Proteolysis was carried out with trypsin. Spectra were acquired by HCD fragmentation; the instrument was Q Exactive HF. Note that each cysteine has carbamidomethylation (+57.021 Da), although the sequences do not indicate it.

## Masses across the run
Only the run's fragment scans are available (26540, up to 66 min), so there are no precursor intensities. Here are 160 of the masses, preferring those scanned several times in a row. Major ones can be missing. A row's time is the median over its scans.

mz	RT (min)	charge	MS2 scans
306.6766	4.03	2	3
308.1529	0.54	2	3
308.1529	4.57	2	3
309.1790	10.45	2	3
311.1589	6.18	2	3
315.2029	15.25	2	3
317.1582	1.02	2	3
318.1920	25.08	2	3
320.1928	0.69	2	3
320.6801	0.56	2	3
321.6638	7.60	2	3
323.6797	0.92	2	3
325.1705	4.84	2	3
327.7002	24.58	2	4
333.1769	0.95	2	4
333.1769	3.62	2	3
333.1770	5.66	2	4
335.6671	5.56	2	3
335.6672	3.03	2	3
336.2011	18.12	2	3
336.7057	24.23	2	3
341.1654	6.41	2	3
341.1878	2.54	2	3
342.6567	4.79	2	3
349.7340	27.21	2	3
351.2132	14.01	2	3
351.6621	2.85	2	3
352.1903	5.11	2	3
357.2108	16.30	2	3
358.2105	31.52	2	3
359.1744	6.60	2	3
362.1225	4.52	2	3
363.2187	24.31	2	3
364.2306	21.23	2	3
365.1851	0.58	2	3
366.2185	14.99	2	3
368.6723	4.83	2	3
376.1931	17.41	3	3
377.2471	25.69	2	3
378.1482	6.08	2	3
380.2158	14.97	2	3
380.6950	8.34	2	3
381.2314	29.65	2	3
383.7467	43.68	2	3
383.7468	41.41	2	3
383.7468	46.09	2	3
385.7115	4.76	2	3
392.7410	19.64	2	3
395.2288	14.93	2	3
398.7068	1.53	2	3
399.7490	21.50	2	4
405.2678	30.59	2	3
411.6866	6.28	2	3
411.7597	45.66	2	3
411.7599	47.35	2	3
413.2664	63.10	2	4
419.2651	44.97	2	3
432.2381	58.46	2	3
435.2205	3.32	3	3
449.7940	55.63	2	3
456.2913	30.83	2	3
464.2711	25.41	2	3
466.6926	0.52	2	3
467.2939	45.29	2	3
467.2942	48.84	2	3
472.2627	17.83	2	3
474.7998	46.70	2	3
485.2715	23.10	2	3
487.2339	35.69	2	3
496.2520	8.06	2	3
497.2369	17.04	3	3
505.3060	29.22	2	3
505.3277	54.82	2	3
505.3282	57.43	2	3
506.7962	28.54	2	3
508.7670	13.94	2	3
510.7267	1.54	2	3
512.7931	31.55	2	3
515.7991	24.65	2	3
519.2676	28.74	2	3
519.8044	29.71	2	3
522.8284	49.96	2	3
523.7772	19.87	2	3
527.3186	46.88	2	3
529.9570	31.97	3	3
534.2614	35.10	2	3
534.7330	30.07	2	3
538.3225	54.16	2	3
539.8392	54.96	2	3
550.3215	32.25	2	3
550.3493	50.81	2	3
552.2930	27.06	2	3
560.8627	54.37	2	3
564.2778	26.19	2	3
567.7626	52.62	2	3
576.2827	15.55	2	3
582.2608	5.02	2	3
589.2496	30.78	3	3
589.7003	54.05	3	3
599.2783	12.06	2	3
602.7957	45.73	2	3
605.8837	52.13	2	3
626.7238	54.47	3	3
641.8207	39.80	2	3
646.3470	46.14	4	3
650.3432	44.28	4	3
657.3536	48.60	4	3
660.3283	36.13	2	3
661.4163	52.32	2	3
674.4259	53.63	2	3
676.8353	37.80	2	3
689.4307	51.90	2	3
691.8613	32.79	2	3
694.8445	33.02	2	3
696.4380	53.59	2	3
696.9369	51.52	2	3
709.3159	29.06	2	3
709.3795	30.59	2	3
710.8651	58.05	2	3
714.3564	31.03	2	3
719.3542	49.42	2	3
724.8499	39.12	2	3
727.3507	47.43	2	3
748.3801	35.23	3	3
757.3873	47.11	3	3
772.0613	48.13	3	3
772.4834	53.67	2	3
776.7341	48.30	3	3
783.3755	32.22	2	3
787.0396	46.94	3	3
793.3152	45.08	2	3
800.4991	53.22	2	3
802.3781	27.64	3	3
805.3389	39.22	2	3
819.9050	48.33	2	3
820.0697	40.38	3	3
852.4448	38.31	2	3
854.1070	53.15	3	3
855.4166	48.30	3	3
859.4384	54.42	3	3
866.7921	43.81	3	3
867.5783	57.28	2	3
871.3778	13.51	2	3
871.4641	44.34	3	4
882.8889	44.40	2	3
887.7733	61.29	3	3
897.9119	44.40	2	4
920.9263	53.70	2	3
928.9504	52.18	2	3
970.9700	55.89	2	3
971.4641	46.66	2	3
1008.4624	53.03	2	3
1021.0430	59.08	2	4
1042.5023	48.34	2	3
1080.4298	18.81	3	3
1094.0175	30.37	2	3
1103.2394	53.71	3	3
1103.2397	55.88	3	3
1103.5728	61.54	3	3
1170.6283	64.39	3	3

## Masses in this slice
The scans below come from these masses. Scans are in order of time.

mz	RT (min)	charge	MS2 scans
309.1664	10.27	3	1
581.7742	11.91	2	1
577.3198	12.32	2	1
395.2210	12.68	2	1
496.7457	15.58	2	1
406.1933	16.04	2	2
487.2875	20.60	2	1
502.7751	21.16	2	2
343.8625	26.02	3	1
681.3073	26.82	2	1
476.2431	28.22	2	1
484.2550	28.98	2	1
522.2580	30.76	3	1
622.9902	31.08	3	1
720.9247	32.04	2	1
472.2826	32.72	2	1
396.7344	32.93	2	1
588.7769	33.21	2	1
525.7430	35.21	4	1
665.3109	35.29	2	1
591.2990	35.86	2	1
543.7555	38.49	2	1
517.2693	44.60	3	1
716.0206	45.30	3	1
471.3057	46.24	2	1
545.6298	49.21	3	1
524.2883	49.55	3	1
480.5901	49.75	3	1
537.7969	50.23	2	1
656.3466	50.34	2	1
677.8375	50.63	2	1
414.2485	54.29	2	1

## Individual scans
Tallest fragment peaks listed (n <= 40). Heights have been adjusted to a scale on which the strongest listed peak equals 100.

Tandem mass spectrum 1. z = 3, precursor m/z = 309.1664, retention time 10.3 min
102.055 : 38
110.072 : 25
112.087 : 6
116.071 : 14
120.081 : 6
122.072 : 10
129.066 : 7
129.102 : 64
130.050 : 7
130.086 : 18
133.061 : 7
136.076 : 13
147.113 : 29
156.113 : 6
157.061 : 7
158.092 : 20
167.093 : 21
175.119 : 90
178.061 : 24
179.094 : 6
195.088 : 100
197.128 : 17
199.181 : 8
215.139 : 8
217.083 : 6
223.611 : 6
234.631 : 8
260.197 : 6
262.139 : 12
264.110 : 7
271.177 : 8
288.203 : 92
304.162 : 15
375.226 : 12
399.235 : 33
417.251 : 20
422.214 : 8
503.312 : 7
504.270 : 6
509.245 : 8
Shortlist: {"GHINSEIR": 0.99}
Annotation: 102.055 [imm E], 110.072 [imm H], 112.087 [imm R-NH3], 158.092 [y1-NH3], 167.093 [a2], 175.119 [y1], 195.088 [b2], 217.083 [int. SE], 271.177 [y2-NH3], 288.203 [y2], 399.235 [y3-H2O], 422.214 [b4], 509.245 [b5]

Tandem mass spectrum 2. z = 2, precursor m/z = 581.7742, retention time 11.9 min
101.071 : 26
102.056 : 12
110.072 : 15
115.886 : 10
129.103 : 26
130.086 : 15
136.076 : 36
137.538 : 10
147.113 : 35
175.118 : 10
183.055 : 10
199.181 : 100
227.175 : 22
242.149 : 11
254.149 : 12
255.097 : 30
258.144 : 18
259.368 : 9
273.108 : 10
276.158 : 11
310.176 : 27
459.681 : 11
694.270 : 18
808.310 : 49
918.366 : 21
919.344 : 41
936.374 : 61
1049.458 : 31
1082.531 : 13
Shortlist: {"ILQNCEEEK": 0.99}
Annotation: 101.071 [imm Q], 102.056 [imm E], 129.103 [y1-H2O], 130.086 [y1-NH3], 147.113 [y1], 199.181 [a2], 227.175 [b2], 242.149 [int. LQ], 258.144 [y2-H2O], 276.158 [y2], 459.681 [y7-H2O^2], 694.270 [y5], 808.310 [y6], 918.366 [y7-H2O], 919.344 [y7-NH3], 936.374 [y7], 1049.458 [y8]

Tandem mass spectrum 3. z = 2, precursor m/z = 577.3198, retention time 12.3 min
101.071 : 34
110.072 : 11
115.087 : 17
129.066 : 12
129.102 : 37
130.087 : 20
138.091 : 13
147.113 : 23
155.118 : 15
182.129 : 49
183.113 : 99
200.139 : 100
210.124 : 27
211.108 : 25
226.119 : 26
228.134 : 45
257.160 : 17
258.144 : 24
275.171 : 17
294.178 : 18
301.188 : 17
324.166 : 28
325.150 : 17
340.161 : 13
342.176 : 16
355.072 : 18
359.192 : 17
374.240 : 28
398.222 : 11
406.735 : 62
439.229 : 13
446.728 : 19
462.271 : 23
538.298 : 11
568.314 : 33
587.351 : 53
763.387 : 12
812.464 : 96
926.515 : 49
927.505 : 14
Shortlist: {"QVNPQGGVVQK": 0.99}
Annotation: 101.071 [a1], 129.102 [y1-H2O], 130.087 [y1-NH3], 147.113 [y1], 200.139 [a2], 210.124 [b2-H2O], 211.108 [b2-NH3], 226.119 [int. PQ], 228.134 [b2], 257.160 [y2-H2O], 258.144 [y2-NH3], 275.171 [y2], 294.178 [y6^2], 324.166 [b3-H2O], 325.150 [b3-NH3], 340.161 [int. NPQ], 342.176 [b3], 374.240 [y3], 398.222 [y8-NH3^2], 406.735 [y8^2], 439.229 [b4], 538.298 [int. PQGGVV], 568.314 [precursor-H2O^2], 587.351 [y6], 812.464 [y8], 926.515 [y9]

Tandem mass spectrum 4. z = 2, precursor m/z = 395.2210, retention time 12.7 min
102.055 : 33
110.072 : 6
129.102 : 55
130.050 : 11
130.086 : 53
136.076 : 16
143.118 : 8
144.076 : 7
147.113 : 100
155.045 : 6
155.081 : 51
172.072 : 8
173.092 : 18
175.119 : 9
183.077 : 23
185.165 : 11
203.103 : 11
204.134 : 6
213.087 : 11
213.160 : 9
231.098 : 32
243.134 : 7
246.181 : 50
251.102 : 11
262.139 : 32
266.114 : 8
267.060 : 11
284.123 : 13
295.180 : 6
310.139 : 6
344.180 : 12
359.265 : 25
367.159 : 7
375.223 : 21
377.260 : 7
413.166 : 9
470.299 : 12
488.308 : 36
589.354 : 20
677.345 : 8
Shortlist: {"EATEIVK": 0.99}
Annotation: 102.055 [a1], 129.102 [y1-H2O], 130.086 [y1-NH3], 147.113 [y1], 173.092 [a2], 183.077 [b2-H2O], 185.165 [int. IV-CO], 203.103 [int. TE-CO], 213.087 [int. TE-H2O], 213.160 [int. IV], 231.098 [int. TE], 243.134 [int. EI], 246.181 [y2], 284.123 [b3-H2O], 295.180 [y5^2], 344.180 [int. TEI], 359.265 [y3], 413.166 [b4-H2O], 470.299 [y4-H2O], 488.308 [y4], 589.354 [y5]

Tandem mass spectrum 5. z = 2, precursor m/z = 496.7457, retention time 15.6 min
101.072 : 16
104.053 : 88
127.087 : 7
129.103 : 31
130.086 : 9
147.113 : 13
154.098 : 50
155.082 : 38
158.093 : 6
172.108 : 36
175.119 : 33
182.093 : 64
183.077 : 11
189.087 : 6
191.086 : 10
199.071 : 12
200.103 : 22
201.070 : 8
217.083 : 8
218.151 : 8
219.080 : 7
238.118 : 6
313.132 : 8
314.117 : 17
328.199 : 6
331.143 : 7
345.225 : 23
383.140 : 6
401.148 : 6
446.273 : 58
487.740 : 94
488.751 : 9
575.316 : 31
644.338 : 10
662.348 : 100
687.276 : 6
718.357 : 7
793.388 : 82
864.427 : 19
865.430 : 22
Shortlist: {"QAMSETGIR": 0.99}
Annotation: 101.072 [a1], 104.053 [imm M], 158.093 [y1-NH3], 172.108 [a2], 175.119 [y1], 182.093 [b2-H2O], 183.077 [b2-NH3], 189.087 [int. SE-CO], 191.086 [int. MS-CO], 199.071 [int. SE-H2O], 200.103 [b2], 201.070 [int. MS-H2O], 217.083 [int. SE], 219.080 [int. MS], 313.132 [b3-H2O], 314.117 [b3-NH3], 328.199 [y3-NH3], 331.143 [b3], 345.225 [y3], 401.148 [b4-NH3], 446.273 [y4], 487.740 [precursor-H2O^2], 575.316 [y5], 644.338 [y6-H2O], 662.348 [y6], 687.276 [b7-H2O], 793.388 [y7], 864.427 [y8]

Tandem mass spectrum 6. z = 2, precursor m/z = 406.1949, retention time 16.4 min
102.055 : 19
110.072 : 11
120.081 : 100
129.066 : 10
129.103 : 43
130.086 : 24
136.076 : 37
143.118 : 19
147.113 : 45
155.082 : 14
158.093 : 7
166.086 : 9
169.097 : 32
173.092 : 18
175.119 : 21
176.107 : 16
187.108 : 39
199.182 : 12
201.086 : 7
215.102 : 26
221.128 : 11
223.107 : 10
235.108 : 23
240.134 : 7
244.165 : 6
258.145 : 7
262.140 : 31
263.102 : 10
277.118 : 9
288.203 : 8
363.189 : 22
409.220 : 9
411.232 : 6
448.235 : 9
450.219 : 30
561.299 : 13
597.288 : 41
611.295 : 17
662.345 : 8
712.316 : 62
Shortlist: {"VDFSTDK": 0.99}
Annotation: 120.081 [imm F], 129.103 [y1-H2O], 130.086 [y1-NH3], 147.113 [y1], 187.108 [a2], 215.102 [b2], 235.108 [int. FS], 262.140 [y2], 263.102 [int. DF], 363.189 [y3], 450.219 [y4], 597.288 [y5], 712.316 [y6]

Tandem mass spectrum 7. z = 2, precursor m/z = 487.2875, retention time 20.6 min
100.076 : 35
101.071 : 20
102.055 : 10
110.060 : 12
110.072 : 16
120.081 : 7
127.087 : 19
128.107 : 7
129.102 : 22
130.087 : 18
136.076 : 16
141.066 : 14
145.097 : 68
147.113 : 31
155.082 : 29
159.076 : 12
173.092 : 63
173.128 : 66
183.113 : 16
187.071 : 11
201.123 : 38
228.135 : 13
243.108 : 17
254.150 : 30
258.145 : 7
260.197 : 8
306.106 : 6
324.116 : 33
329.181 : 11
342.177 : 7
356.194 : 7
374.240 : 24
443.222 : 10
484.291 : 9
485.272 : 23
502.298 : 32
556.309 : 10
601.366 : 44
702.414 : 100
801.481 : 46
Shortlist: {"ATVTVQNLK": 0.99}
Annotation: 101.071 [imm Q], 129.102 [y1-H2O], 130.087 [y1-NH3], 145.097 [a2], 147.113 [y1], 155.082 [b2-H2O], 173.092 [b2], 173.128 [int. TV-CO], 183.113 [int. TV-H2O], 201.123 [int. TV], 228.135 [int. VQ], 243.108 [int. QN], 254.150 [b3-H2O], 260.197 [y2], 329.181 [int. TVQ], 342.177 [int. VQN], 356.194 [int. QNL], 374.240 [y3], 443.222 [int. TVQN], 484.291 [y4-H2O], 485.272 [y4-NH3], 502.298 [y4], 601.366 [y5], 702.414 [y6], 801.481 [y7]

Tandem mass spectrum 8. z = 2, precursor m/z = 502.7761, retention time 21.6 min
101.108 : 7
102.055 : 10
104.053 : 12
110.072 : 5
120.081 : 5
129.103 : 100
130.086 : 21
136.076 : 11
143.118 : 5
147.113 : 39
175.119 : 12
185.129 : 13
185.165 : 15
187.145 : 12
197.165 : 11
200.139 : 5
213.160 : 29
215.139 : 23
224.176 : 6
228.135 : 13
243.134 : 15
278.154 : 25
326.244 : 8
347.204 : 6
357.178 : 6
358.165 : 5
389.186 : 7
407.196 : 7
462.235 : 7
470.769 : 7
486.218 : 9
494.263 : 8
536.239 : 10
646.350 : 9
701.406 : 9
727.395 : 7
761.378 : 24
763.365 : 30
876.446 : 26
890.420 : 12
Shortlist: {"KLNIEEMK": 0.99}
Annotation: 101.108 [a1], 102.055 [imm E], 104.053 [imm M], 129.103 [y1-H2O], 130.086 [y1-NH3], 147.113 [y1], 224.176 [b2-H2O], 278.154 [y2], 357.178 [int. NIE], 389.186 [y3-H2O], 407.196 [y3], 486.218 [int. NIEE], 494.263 [precursor-NH3^2], 536.239 [y4], 727.395 [b6], 763.365 [y6], 876.446 [y7]

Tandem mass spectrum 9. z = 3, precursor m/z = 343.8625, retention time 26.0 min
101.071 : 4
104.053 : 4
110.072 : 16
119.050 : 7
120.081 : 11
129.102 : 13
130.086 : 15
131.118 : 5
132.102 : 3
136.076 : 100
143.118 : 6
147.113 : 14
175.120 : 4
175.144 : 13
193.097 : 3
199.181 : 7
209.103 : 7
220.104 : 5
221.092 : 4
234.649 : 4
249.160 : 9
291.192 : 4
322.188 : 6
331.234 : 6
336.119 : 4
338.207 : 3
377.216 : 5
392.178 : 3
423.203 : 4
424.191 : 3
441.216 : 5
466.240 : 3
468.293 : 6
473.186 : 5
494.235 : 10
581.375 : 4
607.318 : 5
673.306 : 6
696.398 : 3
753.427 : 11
Shortlist: {"IYGDLHALK": 0.99}
Annotation: 110.072 [imm H], 129.102 [y1-H2O], 130.086 [y1-NH3], 136.076 [imm Y], 147.113 [y1], 193.097 [int. YG-CO], 209.103 [int. HA], 221.092 [int. YG], 234.649 [y4^2], 249.160 [a2], 291.192 [y5^2], 322.188 [int. LHA], 331.234 [y3], 336.119 [int. YGD], 377.216 [y7^2], 468.293 [y4], 581.375 [y5], 696.398 [y6], 753.427 [y7]

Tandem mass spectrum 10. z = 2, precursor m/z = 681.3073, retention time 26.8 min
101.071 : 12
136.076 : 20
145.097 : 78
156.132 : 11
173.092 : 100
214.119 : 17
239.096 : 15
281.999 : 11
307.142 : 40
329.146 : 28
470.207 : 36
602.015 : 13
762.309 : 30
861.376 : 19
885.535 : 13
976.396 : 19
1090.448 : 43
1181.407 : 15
Shortlist: {"TAVNDVYEYCK": 0.99}
Annotation: 136.076 [imm Y], 145.097 [a2], 173.092 [b2], 214.119 [int. VN], 307.142 [y2], 329.146 [int. VND], 470.207 [y3], 762.309 [y5], 861.376 [y6], 976.396 [y7], 1090.448 [y8]

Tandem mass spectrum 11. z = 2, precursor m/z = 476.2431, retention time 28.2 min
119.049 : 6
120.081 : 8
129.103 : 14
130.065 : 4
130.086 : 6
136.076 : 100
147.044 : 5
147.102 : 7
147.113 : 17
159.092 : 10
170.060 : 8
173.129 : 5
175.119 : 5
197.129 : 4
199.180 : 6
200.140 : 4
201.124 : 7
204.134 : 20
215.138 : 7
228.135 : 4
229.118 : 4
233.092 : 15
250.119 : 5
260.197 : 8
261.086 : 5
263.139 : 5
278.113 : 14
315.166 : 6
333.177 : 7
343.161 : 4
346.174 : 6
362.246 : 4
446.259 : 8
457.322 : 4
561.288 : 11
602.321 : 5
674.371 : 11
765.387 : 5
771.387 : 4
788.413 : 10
Shortlist: {"YNIDLEGK": 0.99}
Annotation: 129.103 [y1-H2O], 130.086 [y1-NH3], 136.076 [imm Y], 147.113 [y1], 200.140 [int. NI-CO], 201.124 [int. ID-CO], 204.134 [y2], 228.135 [int. NI], 229.118 [int. ID], 250.119 [a2], 261.086 [b2-NH3], 278.113 [b2], 315.166 [y3-H2O], 333.177 [y3], 343.161 [int. NID], 446.259 [y4], 561.288 [y5], 674.371 [y6], 771.387 [y7-NH3], 788.413 [y7]

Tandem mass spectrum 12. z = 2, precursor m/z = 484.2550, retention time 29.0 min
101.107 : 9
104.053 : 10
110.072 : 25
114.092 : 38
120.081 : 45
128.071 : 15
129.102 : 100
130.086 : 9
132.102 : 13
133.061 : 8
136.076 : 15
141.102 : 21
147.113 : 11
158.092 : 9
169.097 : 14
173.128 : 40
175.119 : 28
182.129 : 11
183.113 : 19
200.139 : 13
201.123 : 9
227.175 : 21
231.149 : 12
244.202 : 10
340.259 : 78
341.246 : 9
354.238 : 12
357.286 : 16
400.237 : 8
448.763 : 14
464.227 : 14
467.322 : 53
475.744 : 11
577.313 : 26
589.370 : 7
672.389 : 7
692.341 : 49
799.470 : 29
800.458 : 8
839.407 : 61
Shortlist: {"KFDLTGMR": 0.99}
Annotation: 101.107 [a1], 104.053 [imm M], 120.081 [imm F], 158.092 [y1-NH3], 175.119 [y1], 464.227 [y4], 475.744 [precursor-NH3^2], 577.313 [y5], 692.341 [y6], 839.407 [y7]

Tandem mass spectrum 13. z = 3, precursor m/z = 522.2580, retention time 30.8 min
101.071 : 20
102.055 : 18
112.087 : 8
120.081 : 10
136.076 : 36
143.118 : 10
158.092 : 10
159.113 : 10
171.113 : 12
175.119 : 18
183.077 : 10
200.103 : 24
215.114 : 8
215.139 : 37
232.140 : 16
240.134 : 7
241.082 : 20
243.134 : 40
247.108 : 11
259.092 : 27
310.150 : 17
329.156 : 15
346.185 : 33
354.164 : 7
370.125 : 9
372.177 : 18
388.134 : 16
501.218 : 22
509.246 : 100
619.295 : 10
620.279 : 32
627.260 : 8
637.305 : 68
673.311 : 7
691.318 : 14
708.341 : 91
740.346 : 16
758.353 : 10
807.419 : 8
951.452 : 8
Shortlist: {"IEEELGSVAQYNGR": 0.99}
Annotation: 101.071 [imm Q], 102.055 [imm E], 112.087 [imm R-NH3], 136.076 [imm Y], 143.118 [int. LG-CO], 158.092 [y1-NH3], 171.113 [int. LG], 175.119 [y1], 200.103 [int. AQ], 215.114 [y2-NH3], 215.139 [a2], 232.140 [y2], 241.082 [int. EE-H2O], 243.134 [b2], 259.092 [int. EE], 329.156 [y3-NH3], 346.185 [y3], 354.164 [b3-H2O], 370.125 [int. EEE-H2O], 372.177 [b3], 388.134 [int. EEE], 501.218 [b4], 509.246 [y4], 620.279 [y5-NH3], 637.305 [y5], 691.318 [y6-NH3], 708.341 [y6], 740.346 [b7-H2O], 758.353 [b7]

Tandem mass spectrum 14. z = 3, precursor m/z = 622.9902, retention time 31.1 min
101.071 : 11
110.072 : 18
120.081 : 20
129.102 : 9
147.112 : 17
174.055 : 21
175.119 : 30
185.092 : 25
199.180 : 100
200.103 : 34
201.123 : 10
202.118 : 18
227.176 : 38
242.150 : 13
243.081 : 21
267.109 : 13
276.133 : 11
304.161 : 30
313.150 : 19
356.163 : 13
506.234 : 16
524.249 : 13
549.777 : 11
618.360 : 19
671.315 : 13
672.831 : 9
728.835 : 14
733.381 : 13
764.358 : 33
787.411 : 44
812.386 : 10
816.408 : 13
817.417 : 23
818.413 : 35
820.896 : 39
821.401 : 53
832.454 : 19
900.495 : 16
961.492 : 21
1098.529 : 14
Shortlist: {"IIIADNEHEVDSGSVIR": 0.99}
Annotation: 110.072 [imm H], 175.119 [y1], 199.180 [a2], 227.176 [b2], 267.109 [int. EH], 549.777 [y10^2], 618.360 [y6], 671.315 [y12^2], 728.835 [y13^2], 733.381 [y7], 764.358 [y14^2], 812.386 [y15-NH3^2], 820.896 [y15^2], 821.401 [y15^2 isotope], 832.454 [y8], 961.492 [y9]

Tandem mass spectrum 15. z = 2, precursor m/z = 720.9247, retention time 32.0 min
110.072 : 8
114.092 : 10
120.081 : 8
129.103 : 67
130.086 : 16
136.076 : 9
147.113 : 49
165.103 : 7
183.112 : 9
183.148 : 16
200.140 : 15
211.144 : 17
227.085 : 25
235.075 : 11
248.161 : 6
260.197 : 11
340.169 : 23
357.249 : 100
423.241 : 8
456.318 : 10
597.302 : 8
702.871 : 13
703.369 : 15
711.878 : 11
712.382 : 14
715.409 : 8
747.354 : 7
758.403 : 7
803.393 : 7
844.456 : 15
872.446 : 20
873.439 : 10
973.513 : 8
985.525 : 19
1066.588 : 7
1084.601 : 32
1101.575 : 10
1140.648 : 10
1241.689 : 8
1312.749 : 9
Shortlist: {"KATEGTGINIVPLK": 0.99}
Annotation: 129.103 [y1-H2O], 130.086 [y1-NH3], 147.113 [y1], 183.112 [b2-NH3], 183.148 [int. PL-CO], 200.140 [b2], 211.144 [int. PL], 260.197 [y2], 357.249 [y3], 456.318 [y4], 758.403 [b8], 844.456 [a9], 872.446 [b9], 985.525 [b10], 1066.588 [b11-H2O], 1084.601 [b11], 1140.648 [y11], 1312.749 [y13]

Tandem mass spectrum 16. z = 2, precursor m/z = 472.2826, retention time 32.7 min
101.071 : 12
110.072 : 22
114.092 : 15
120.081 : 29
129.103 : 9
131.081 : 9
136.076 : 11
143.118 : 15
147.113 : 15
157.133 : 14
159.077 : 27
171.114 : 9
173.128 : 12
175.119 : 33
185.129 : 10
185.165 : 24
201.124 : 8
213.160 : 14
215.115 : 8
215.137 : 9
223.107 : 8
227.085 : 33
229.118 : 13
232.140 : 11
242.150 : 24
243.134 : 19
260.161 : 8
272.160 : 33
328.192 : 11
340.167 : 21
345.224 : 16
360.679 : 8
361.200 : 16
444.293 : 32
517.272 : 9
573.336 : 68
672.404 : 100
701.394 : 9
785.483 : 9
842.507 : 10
Shortlist: {"TGIVEVIGR": 0.99}
Annotation: 131.081 [a2], 143.118 [int. GI-CO], 159.077 [b2], 171.114 [int. GI], 175.119 [y1], 185.165 [int. IV-CO], 201.124 [int. VE-CO], 213.160 [int. IV], 215.115 [y2-NH3], 229.118 [int. VE], 232.140 [y2], 272.160 [b3], 345.224 [y3], 444.293 [y4], 573.336 [y5], 672.404 [y6], 785.483 [y7], 842.507 [y8]

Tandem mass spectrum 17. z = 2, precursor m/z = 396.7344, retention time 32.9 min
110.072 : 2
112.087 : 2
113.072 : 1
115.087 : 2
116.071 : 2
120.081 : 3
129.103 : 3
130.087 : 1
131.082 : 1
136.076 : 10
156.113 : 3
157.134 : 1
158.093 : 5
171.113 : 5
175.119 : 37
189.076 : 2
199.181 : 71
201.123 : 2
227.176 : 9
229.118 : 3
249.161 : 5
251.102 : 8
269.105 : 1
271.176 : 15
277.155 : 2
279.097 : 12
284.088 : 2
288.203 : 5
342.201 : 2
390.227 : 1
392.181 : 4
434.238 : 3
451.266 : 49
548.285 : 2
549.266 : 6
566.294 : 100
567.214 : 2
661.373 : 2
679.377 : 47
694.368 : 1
Shortlist: {"LLDVVHP": 0.90}
Annotation: 110.072 [imm H], 116.071 [y1], 199.181 [a2], 201.123 [int. LD-CO], 227.176 [b2], 229.118 [int. LD], 342.201 [b3], 451.266 [y4], 548.285 [y5-H2O], 566.294 [y5], 661.373 [y6-H2O], 679.377 [y6]

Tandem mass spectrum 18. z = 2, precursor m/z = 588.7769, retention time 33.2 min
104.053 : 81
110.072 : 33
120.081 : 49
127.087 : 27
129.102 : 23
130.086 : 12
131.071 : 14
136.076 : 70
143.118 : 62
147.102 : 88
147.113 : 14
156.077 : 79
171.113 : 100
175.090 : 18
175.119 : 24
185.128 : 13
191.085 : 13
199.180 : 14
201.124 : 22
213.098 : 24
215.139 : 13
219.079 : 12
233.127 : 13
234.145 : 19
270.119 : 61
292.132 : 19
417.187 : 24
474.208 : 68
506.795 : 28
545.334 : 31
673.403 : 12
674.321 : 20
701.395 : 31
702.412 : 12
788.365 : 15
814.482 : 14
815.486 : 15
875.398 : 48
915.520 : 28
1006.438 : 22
Shortlist: {"VAMSNSLGFGGH": 0.99}
Annotation: 104.053 [imm M], 110.072 [imm H], 120.081 [imm F], 143.118 [a2], 156.077 [y1], 171.113 [b2], 191.085 [int. MS-CO], 201.124 [int. SL], 213.098 [y2], 219.079 [int. MS], 270.119 [y3], 417.187 [y4], 474.208 [y5], 674.321 [y7], 788.365 [y8], 875.398 [y9], 1006.438 [y10]

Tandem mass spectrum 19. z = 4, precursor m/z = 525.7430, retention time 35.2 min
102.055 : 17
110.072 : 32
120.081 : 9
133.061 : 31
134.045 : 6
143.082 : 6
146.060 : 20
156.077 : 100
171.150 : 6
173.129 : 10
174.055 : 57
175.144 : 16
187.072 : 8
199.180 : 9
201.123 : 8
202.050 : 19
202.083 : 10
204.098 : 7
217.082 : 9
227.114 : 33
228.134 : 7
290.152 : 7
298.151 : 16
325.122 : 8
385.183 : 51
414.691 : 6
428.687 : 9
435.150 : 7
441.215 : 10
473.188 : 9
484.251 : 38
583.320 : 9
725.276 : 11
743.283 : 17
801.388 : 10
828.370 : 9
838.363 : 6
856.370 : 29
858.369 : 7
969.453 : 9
Shortlist: none found

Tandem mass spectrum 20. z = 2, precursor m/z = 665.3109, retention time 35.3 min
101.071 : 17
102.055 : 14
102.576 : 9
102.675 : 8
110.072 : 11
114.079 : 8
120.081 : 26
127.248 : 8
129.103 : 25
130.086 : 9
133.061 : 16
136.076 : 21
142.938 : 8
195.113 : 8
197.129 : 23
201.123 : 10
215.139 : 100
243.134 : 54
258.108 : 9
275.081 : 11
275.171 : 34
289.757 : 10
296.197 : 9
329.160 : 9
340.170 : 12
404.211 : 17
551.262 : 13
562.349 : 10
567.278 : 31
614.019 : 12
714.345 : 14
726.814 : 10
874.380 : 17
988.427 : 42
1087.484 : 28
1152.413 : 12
Shortlist: {"ELVNCFYEGAK": 0.99}
Annotation: 102.055 [a1], 120.081 [imm F], 129.103 [y1-H2O], 130.086 [y1-NH3], 136.076 [imm Y], 201.123 [y2-NH3], 215.139 [a2], 243.134 [b2], 258.108 [int. EGA], 275.081 [int. NC], 275.171 [y3], 404.211 [y4], 567.278 [y5], 714.345 [y6], 874.380 [y7], 988.427 [y8], 1087.484 [y9]

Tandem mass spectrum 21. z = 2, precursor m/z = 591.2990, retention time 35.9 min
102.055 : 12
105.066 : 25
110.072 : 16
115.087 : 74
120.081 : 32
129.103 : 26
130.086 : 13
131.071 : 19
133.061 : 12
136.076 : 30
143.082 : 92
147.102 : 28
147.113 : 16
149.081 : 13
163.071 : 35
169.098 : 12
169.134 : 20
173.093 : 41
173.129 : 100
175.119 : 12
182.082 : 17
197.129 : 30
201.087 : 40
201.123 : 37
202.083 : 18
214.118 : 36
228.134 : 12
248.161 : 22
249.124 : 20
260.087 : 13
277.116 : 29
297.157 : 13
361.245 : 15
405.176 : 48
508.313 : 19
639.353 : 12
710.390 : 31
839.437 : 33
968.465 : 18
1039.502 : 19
Shortlist: {"AAAEEAMFLTK": 0.99}
Annotation: 102.055 [imm E], 115.087 [a2], 120.081 [imm F], 129.103 [y1-H2O], 130.086 [y1-NH3], 143.082 [b2], 147.113 [y1], 214.118 [b3], 248.161 [y2], 361.245 [y3], 508.313 [y4], 639.353 [y5], 710.390 [y6], 839.437 [y7]

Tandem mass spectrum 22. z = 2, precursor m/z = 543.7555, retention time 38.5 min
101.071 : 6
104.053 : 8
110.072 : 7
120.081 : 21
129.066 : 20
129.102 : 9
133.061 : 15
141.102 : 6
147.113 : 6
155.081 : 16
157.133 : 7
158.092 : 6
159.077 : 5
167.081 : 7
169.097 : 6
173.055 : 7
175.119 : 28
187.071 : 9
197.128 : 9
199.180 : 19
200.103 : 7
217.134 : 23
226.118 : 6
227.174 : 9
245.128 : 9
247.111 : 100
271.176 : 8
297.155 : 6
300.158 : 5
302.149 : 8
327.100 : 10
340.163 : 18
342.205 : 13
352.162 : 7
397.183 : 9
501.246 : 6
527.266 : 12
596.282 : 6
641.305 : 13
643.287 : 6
Shortlist: {"AGAPFGPGANPM": 0.99}
Annotation: 101.071 [a2], 104.053 [imm M], 120.081 [imm F], 129.066 [b2], 200.103 [b3], 226.118 [int. GAP], 247.111 [y2], 297.155 [b4], 302.149 [int. PFG], 340.163 [int. PGAN], 501.246 [b6], 527.266 [int. PFGPGA], 643.287 [y7]

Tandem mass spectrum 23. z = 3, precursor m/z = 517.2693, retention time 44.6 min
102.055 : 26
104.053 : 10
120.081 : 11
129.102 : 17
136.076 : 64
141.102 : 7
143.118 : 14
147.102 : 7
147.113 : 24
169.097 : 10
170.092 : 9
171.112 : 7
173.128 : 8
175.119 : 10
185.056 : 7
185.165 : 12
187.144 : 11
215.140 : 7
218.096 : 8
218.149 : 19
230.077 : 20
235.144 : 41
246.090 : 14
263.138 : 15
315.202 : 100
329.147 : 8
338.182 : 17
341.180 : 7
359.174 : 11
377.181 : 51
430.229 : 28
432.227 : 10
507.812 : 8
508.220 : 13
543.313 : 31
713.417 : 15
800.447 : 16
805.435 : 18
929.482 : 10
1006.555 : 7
Shortlist: {"YVNMIESGIIDPAK": 0.99}
Annotation: 102.055 [imm E], 104.053 [imm M], 129.102 [y1-H2O], 136.076 [imm Y], 141.102 [int. PA-CO], 143.118 [int. GI-CO], 147.113 [y1], 169.097 [int. PA], 171.112 [int. GI], 218.096 [int. NM-CO], 218.149 [y2], 235.144 [a2], 246.090 [int. NM], 263.138 [b2], 315.202 [y3], 359.174 [b3-H2O], 377.181 [b3], 430.229 [y4], 508.220 [b4], 543.313 [y5], 713.417 [y7], 800.447 [y8], 929.482 [y9]

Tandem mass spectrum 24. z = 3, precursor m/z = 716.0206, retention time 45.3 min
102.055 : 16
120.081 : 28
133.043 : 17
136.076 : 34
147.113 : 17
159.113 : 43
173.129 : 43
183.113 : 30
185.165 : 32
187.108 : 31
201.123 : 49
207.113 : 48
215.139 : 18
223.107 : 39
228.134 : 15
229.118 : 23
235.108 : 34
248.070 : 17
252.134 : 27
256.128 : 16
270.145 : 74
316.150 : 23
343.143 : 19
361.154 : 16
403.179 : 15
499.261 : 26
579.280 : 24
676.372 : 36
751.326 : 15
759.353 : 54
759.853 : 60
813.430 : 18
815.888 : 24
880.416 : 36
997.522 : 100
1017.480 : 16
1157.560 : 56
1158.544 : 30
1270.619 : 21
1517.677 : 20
Shortlist: {"LSSVEISCICPSHGLIW(+31.99)R": 0.70, "something unlisted": 0.30}
Annotation: 102.055 [imm E], 133.043 [imm C(cam)], 159.113 [int. SV-CO], 173.129 [a2], 183.113 [b2-H2O], 187.108 [int. SV], 201.123 [b2], 229.118 [int. VE], 248.070 [int. SC], 270.145 [b3-H2O], 316.150 [int. SVE], 343.143 [int. ISC-H2O], 361.154 [int. ISC], 403.179 [int. SSVE], 499.261 [y8^2], 579.280 [y9^2], 676.372 [y5], 759.353 [y12^2], 759.853 [y12^2 isotope], 813.430 [y6], 815.888 [y13^2], 880.416 [y14^2], 997.522 [y8], 1157.560 [y9], 1270.619 [y10], 1517.677 [y12]

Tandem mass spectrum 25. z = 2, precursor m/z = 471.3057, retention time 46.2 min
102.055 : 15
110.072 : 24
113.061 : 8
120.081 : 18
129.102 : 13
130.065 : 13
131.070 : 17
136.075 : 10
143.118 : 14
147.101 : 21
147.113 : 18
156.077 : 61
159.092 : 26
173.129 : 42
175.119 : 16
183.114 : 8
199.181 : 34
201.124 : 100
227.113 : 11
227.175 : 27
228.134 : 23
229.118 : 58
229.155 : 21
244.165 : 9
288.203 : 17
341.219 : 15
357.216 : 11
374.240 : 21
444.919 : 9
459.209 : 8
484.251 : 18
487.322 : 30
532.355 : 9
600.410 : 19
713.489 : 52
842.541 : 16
Shortlist: {"VELLLNLK": 0.99}
Annotation: 102.055 [imm E], 129.102 [y1-H2O], 147.113 [y1], 199.181 [int. LL-CO], 201.124 [a2], 227.175 [int. LL], 228.134 [int. LN], 229.118 [b2], 244.165 [y4^2], 341.219 [int. LLN], 357.216 [y3-NH3], 374.240 [y3], 487.322 [y4], 600.410 [y5], 713.489 [y6], 842.541 [y7]

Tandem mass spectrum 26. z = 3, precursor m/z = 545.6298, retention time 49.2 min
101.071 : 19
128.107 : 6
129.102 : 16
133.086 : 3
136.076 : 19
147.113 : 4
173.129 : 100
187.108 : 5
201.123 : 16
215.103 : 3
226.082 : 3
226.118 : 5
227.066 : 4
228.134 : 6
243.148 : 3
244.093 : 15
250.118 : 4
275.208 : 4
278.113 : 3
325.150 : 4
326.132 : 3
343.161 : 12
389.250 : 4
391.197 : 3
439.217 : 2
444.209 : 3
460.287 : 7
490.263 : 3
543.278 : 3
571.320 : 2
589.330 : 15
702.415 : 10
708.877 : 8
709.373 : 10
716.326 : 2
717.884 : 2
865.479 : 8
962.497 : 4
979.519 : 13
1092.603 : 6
Shortlist: {"TVQDVINYIEANKK": 0.99}
Annotation: 101.071 [imm Q], 129.102 [y1-H2O], 136.076 [imm Y], 147.113 [y1], 173.129 [a2], 187.108 [int. DV-CO], 201.123 [b2], 215.103 [int. DV], 228.134 [int. VQ], 244.093 [int. QD], 250.118 [int. NY-CO], 275.208 [y2], 278.113 [int. NY], 343.161 [int. VQD], 389.250 [y3], 391.197 [int. INY], 444.209 [b4], 460.287 [y4], 490.263 [y8^2], 543.278 [b5], 571.320 [y5-H2O], 589.330 [y5], 702.415 [y6], 708.877 [y12-H2O^2], 709.373 [y12-NH3^2], 717.884 [y12^2], 865.479 [y7], 962.497 [y8-NH3], 979.519 [y8], 1092.603 [y9]

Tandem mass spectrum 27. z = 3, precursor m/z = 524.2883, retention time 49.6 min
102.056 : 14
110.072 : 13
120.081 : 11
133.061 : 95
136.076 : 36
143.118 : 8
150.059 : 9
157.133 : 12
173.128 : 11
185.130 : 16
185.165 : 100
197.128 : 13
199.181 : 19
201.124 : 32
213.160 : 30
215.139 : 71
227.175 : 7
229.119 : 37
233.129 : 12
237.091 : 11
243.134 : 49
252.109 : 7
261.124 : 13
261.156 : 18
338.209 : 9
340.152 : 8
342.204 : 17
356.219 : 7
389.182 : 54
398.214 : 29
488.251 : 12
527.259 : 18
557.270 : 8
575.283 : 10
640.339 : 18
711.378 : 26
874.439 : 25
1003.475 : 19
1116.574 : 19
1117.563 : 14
Shortlist: {"IVEILEYAIEHNK": 0.99}
Annotation: 102.056 [imm E], 110.072 [imm H], 136.076 [imm Y], 185.165 [a2], 213.160 [b2], 261.156 [y2], 338.209 [int. EIL-H2O], 342.204 [b3], 356.219 [int. EIL], 398.214 [y3], 527.259 [y4], 640.339 [y5], 711.378 [y6], 874.439 [y7], 1003.475 [y8], 1116.574 [y9]

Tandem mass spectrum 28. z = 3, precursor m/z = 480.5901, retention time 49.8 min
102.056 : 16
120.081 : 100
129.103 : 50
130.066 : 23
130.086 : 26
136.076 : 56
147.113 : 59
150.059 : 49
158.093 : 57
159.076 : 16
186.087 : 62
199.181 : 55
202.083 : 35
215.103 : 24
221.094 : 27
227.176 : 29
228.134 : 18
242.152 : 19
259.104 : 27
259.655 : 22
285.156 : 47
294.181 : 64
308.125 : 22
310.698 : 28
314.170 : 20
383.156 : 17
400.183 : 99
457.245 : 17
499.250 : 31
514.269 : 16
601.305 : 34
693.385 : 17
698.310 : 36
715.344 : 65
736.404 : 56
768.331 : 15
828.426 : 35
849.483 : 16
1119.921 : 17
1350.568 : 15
Shortlist: {"NAVDVIINSGYFK": 0.99}
Annotation: 120.081 [imm F], 129.103 [y1-H2O], 130.086 [y1-NH3], 136.076 [imm Y], 147.113 [y1], 158.093 [a2], 186.087 [b2], 199.181 [int. II-CO], 202.083 [int. NS], 215.103 [int. VD], 221.094 [int. GY], 227.176 [int. II], 228.134 [int. IN], 259.104 [int. NSG], 285.156 [b3], 294.181 [y2], 308.125 [int. SGY], 314.170 [int. VDV], 383.156 [b4-NH3], 400.183 [b4], 457.245 [y3], 499.250 [b5], 514.269 [y4], 601.305 [y5], 698.310 [y6-NH3], 715.344 [y6], 828.426 [y7]

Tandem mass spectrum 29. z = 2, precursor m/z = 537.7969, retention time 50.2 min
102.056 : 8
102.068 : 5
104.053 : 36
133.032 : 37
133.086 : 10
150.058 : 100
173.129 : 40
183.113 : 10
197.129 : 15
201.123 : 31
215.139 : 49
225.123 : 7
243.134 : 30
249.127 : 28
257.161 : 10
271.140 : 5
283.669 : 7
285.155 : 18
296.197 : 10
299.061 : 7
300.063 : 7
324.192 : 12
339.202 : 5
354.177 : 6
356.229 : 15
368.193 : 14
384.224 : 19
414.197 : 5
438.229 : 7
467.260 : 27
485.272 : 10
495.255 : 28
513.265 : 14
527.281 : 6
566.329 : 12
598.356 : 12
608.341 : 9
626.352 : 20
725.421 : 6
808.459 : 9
Shortlist: {"ELVGGGLVTVM": 0.99}
Annotation: 102.056 [a1], 104.053 [imm M], 150.058 [y1], 173.129 [int. VT-CO], 183.113 [int. VT-H2O], 201.123 [int. VT], 215.139 [a2], 225.123 [b2-H2O], 243.134 [b2], 249.127 [y2], 271.140 [int. VGGG], 285.155 [int. GGGL], 324.192 [b3-H2O], 485.272 [a6], 495.255 [b6-H2O], 513.265 [b6], 598.356 [a7], 608.341 [b7-H2O], 626.352 [b7], 725.421 [b8], 808.459 [b9-H2O]

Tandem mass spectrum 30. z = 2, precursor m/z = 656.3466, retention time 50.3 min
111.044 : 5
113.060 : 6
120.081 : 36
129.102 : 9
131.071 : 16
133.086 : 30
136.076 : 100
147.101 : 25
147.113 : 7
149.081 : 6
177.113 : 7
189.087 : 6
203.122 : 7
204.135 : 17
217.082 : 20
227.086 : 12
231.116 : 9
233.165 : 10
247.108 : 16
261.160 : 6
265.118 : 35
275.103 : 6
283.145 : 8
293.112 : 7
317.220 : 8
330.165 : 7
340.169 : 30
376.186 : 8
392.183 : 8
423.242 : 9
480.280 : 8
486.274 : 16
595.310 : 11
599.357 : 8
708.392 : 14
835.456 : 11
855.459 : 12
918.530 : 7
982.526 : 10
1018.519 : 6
Shortlist: {"TDIFSLEM(+15.99)LVK": 0.90}
Annotation: 120.081 [imm F], 129.102 [y1-H2O], 147.113 [y1], 189.087 [a2], 217.082 [b2], 330.165 [b3], 835.456 [y7], 918.530 [y8-CH4SO], 982.526 [y8]

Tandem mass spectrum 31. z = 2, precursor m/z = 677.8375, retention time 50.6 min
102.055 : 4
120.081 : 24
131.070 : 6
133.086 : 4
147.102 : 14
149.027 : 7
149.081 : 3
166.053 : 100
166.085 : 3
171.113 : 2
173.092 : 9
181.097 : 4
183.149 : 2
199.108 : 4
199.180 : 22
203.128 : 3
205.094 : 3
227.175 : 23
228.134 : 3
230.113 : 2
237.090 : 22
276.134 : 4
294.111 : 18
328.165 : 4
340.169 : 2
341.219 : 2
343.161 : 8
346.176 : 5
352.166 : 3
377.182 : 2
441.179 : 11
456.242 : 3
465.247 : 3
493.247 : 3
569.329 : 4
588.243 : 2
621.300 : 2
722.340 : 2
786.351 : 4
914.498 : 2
Shortlist: {"ILLNDPTFFGAM(+15.99)": 0.99}
Annotation: 102.055 [y1-CH4SO], 120.081 [imm F], 166.053 [y1], 171.113 [int. PT-CO], 173.092 [y2-CH4SO], 181.097 [int. PT-H2O], 199.108 [int. PT], 199.180 [a2], 227.175 [b2], 228.134 [int. LN], 230.113 [y3-CH4SO], 237.090 [y2], 276.134 [int. FGA], 294.111 [y3], 328.165 [int. PTF-H2O], 341.219 [int. LLN], 343.161 [int. LND], 346.176 [int. PTF], 352.166 [int. FFG], 377.182 [y4-CH4SO], 441.179 [y4], 456.242 [int. LLND], 493.247 [int. PTFF], 569.329 [b5], 588.243 [y5], 621.300 [int. PTFFGA], 786.351 [y7], 914.498 [b8]

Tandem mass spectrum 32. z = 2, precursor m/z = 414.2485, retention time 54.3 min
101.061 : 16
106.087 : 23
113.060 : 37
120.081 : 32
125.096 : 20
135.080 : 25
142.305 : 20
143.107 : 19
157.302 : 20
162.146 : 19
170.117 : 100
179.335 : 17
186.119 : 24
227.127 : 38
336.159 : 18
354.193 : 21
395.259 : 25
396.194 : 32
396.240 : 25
Shortlist: no reliable match

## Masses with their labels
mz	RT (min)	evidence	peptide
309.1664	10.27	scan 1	GHINSEIR
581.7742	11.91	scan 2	ILQNCEEEK
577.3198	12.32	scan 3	QVNPQGGVVQK
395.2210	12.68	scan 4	EATEIVK
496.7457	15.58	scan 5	QAMSETGIR
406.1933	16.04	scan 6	VDFSTDK
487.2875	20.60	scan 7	ATVTVQNLK
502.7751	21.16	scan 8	KLNIEEMK
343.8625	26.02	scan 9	IYGDLHALK
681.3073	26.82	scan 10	TAVNDVYEYCK
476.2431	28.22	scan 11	YNIDLEGK
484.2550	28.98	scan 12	KFDLTGMR
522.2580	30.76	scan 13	IEEELGSVAQYNGR
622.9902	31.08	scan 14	IIIADNEHEVDSGSVIR
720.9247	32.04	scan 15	KATEGTGINIVPLK
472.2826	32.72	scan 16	TGIVEVIGR
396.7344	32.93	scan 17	LLDVVHP
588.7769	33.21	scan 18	VAMSNSLGFGGH
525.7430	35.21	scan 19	not assigned
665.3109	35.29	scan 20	ELVNCFYEGAK
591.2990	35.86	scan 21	AAAEEAMFLTK
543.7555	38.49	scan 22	AGAPFGPGANPM
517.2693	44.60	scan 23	YVNMIESGIIDPAK
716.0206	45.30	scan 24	LSSVEISCICPSHGLIW(+31.99)R (uncertain)
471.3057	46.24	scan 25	VELLLNLK
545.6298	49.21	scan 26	TVQDVINYIEANKK
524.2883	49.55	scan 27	IVEILEYAIEHNK
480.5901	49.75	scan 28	NAVDVIINSGYFK
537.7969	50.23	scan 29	ELVGGGLVTVM
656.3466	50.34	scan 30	TDIFSLEM(+15.99)LVK
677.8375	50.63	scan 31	ILLNDPTFFGAM(+15.99)
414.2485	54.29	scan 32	not assigned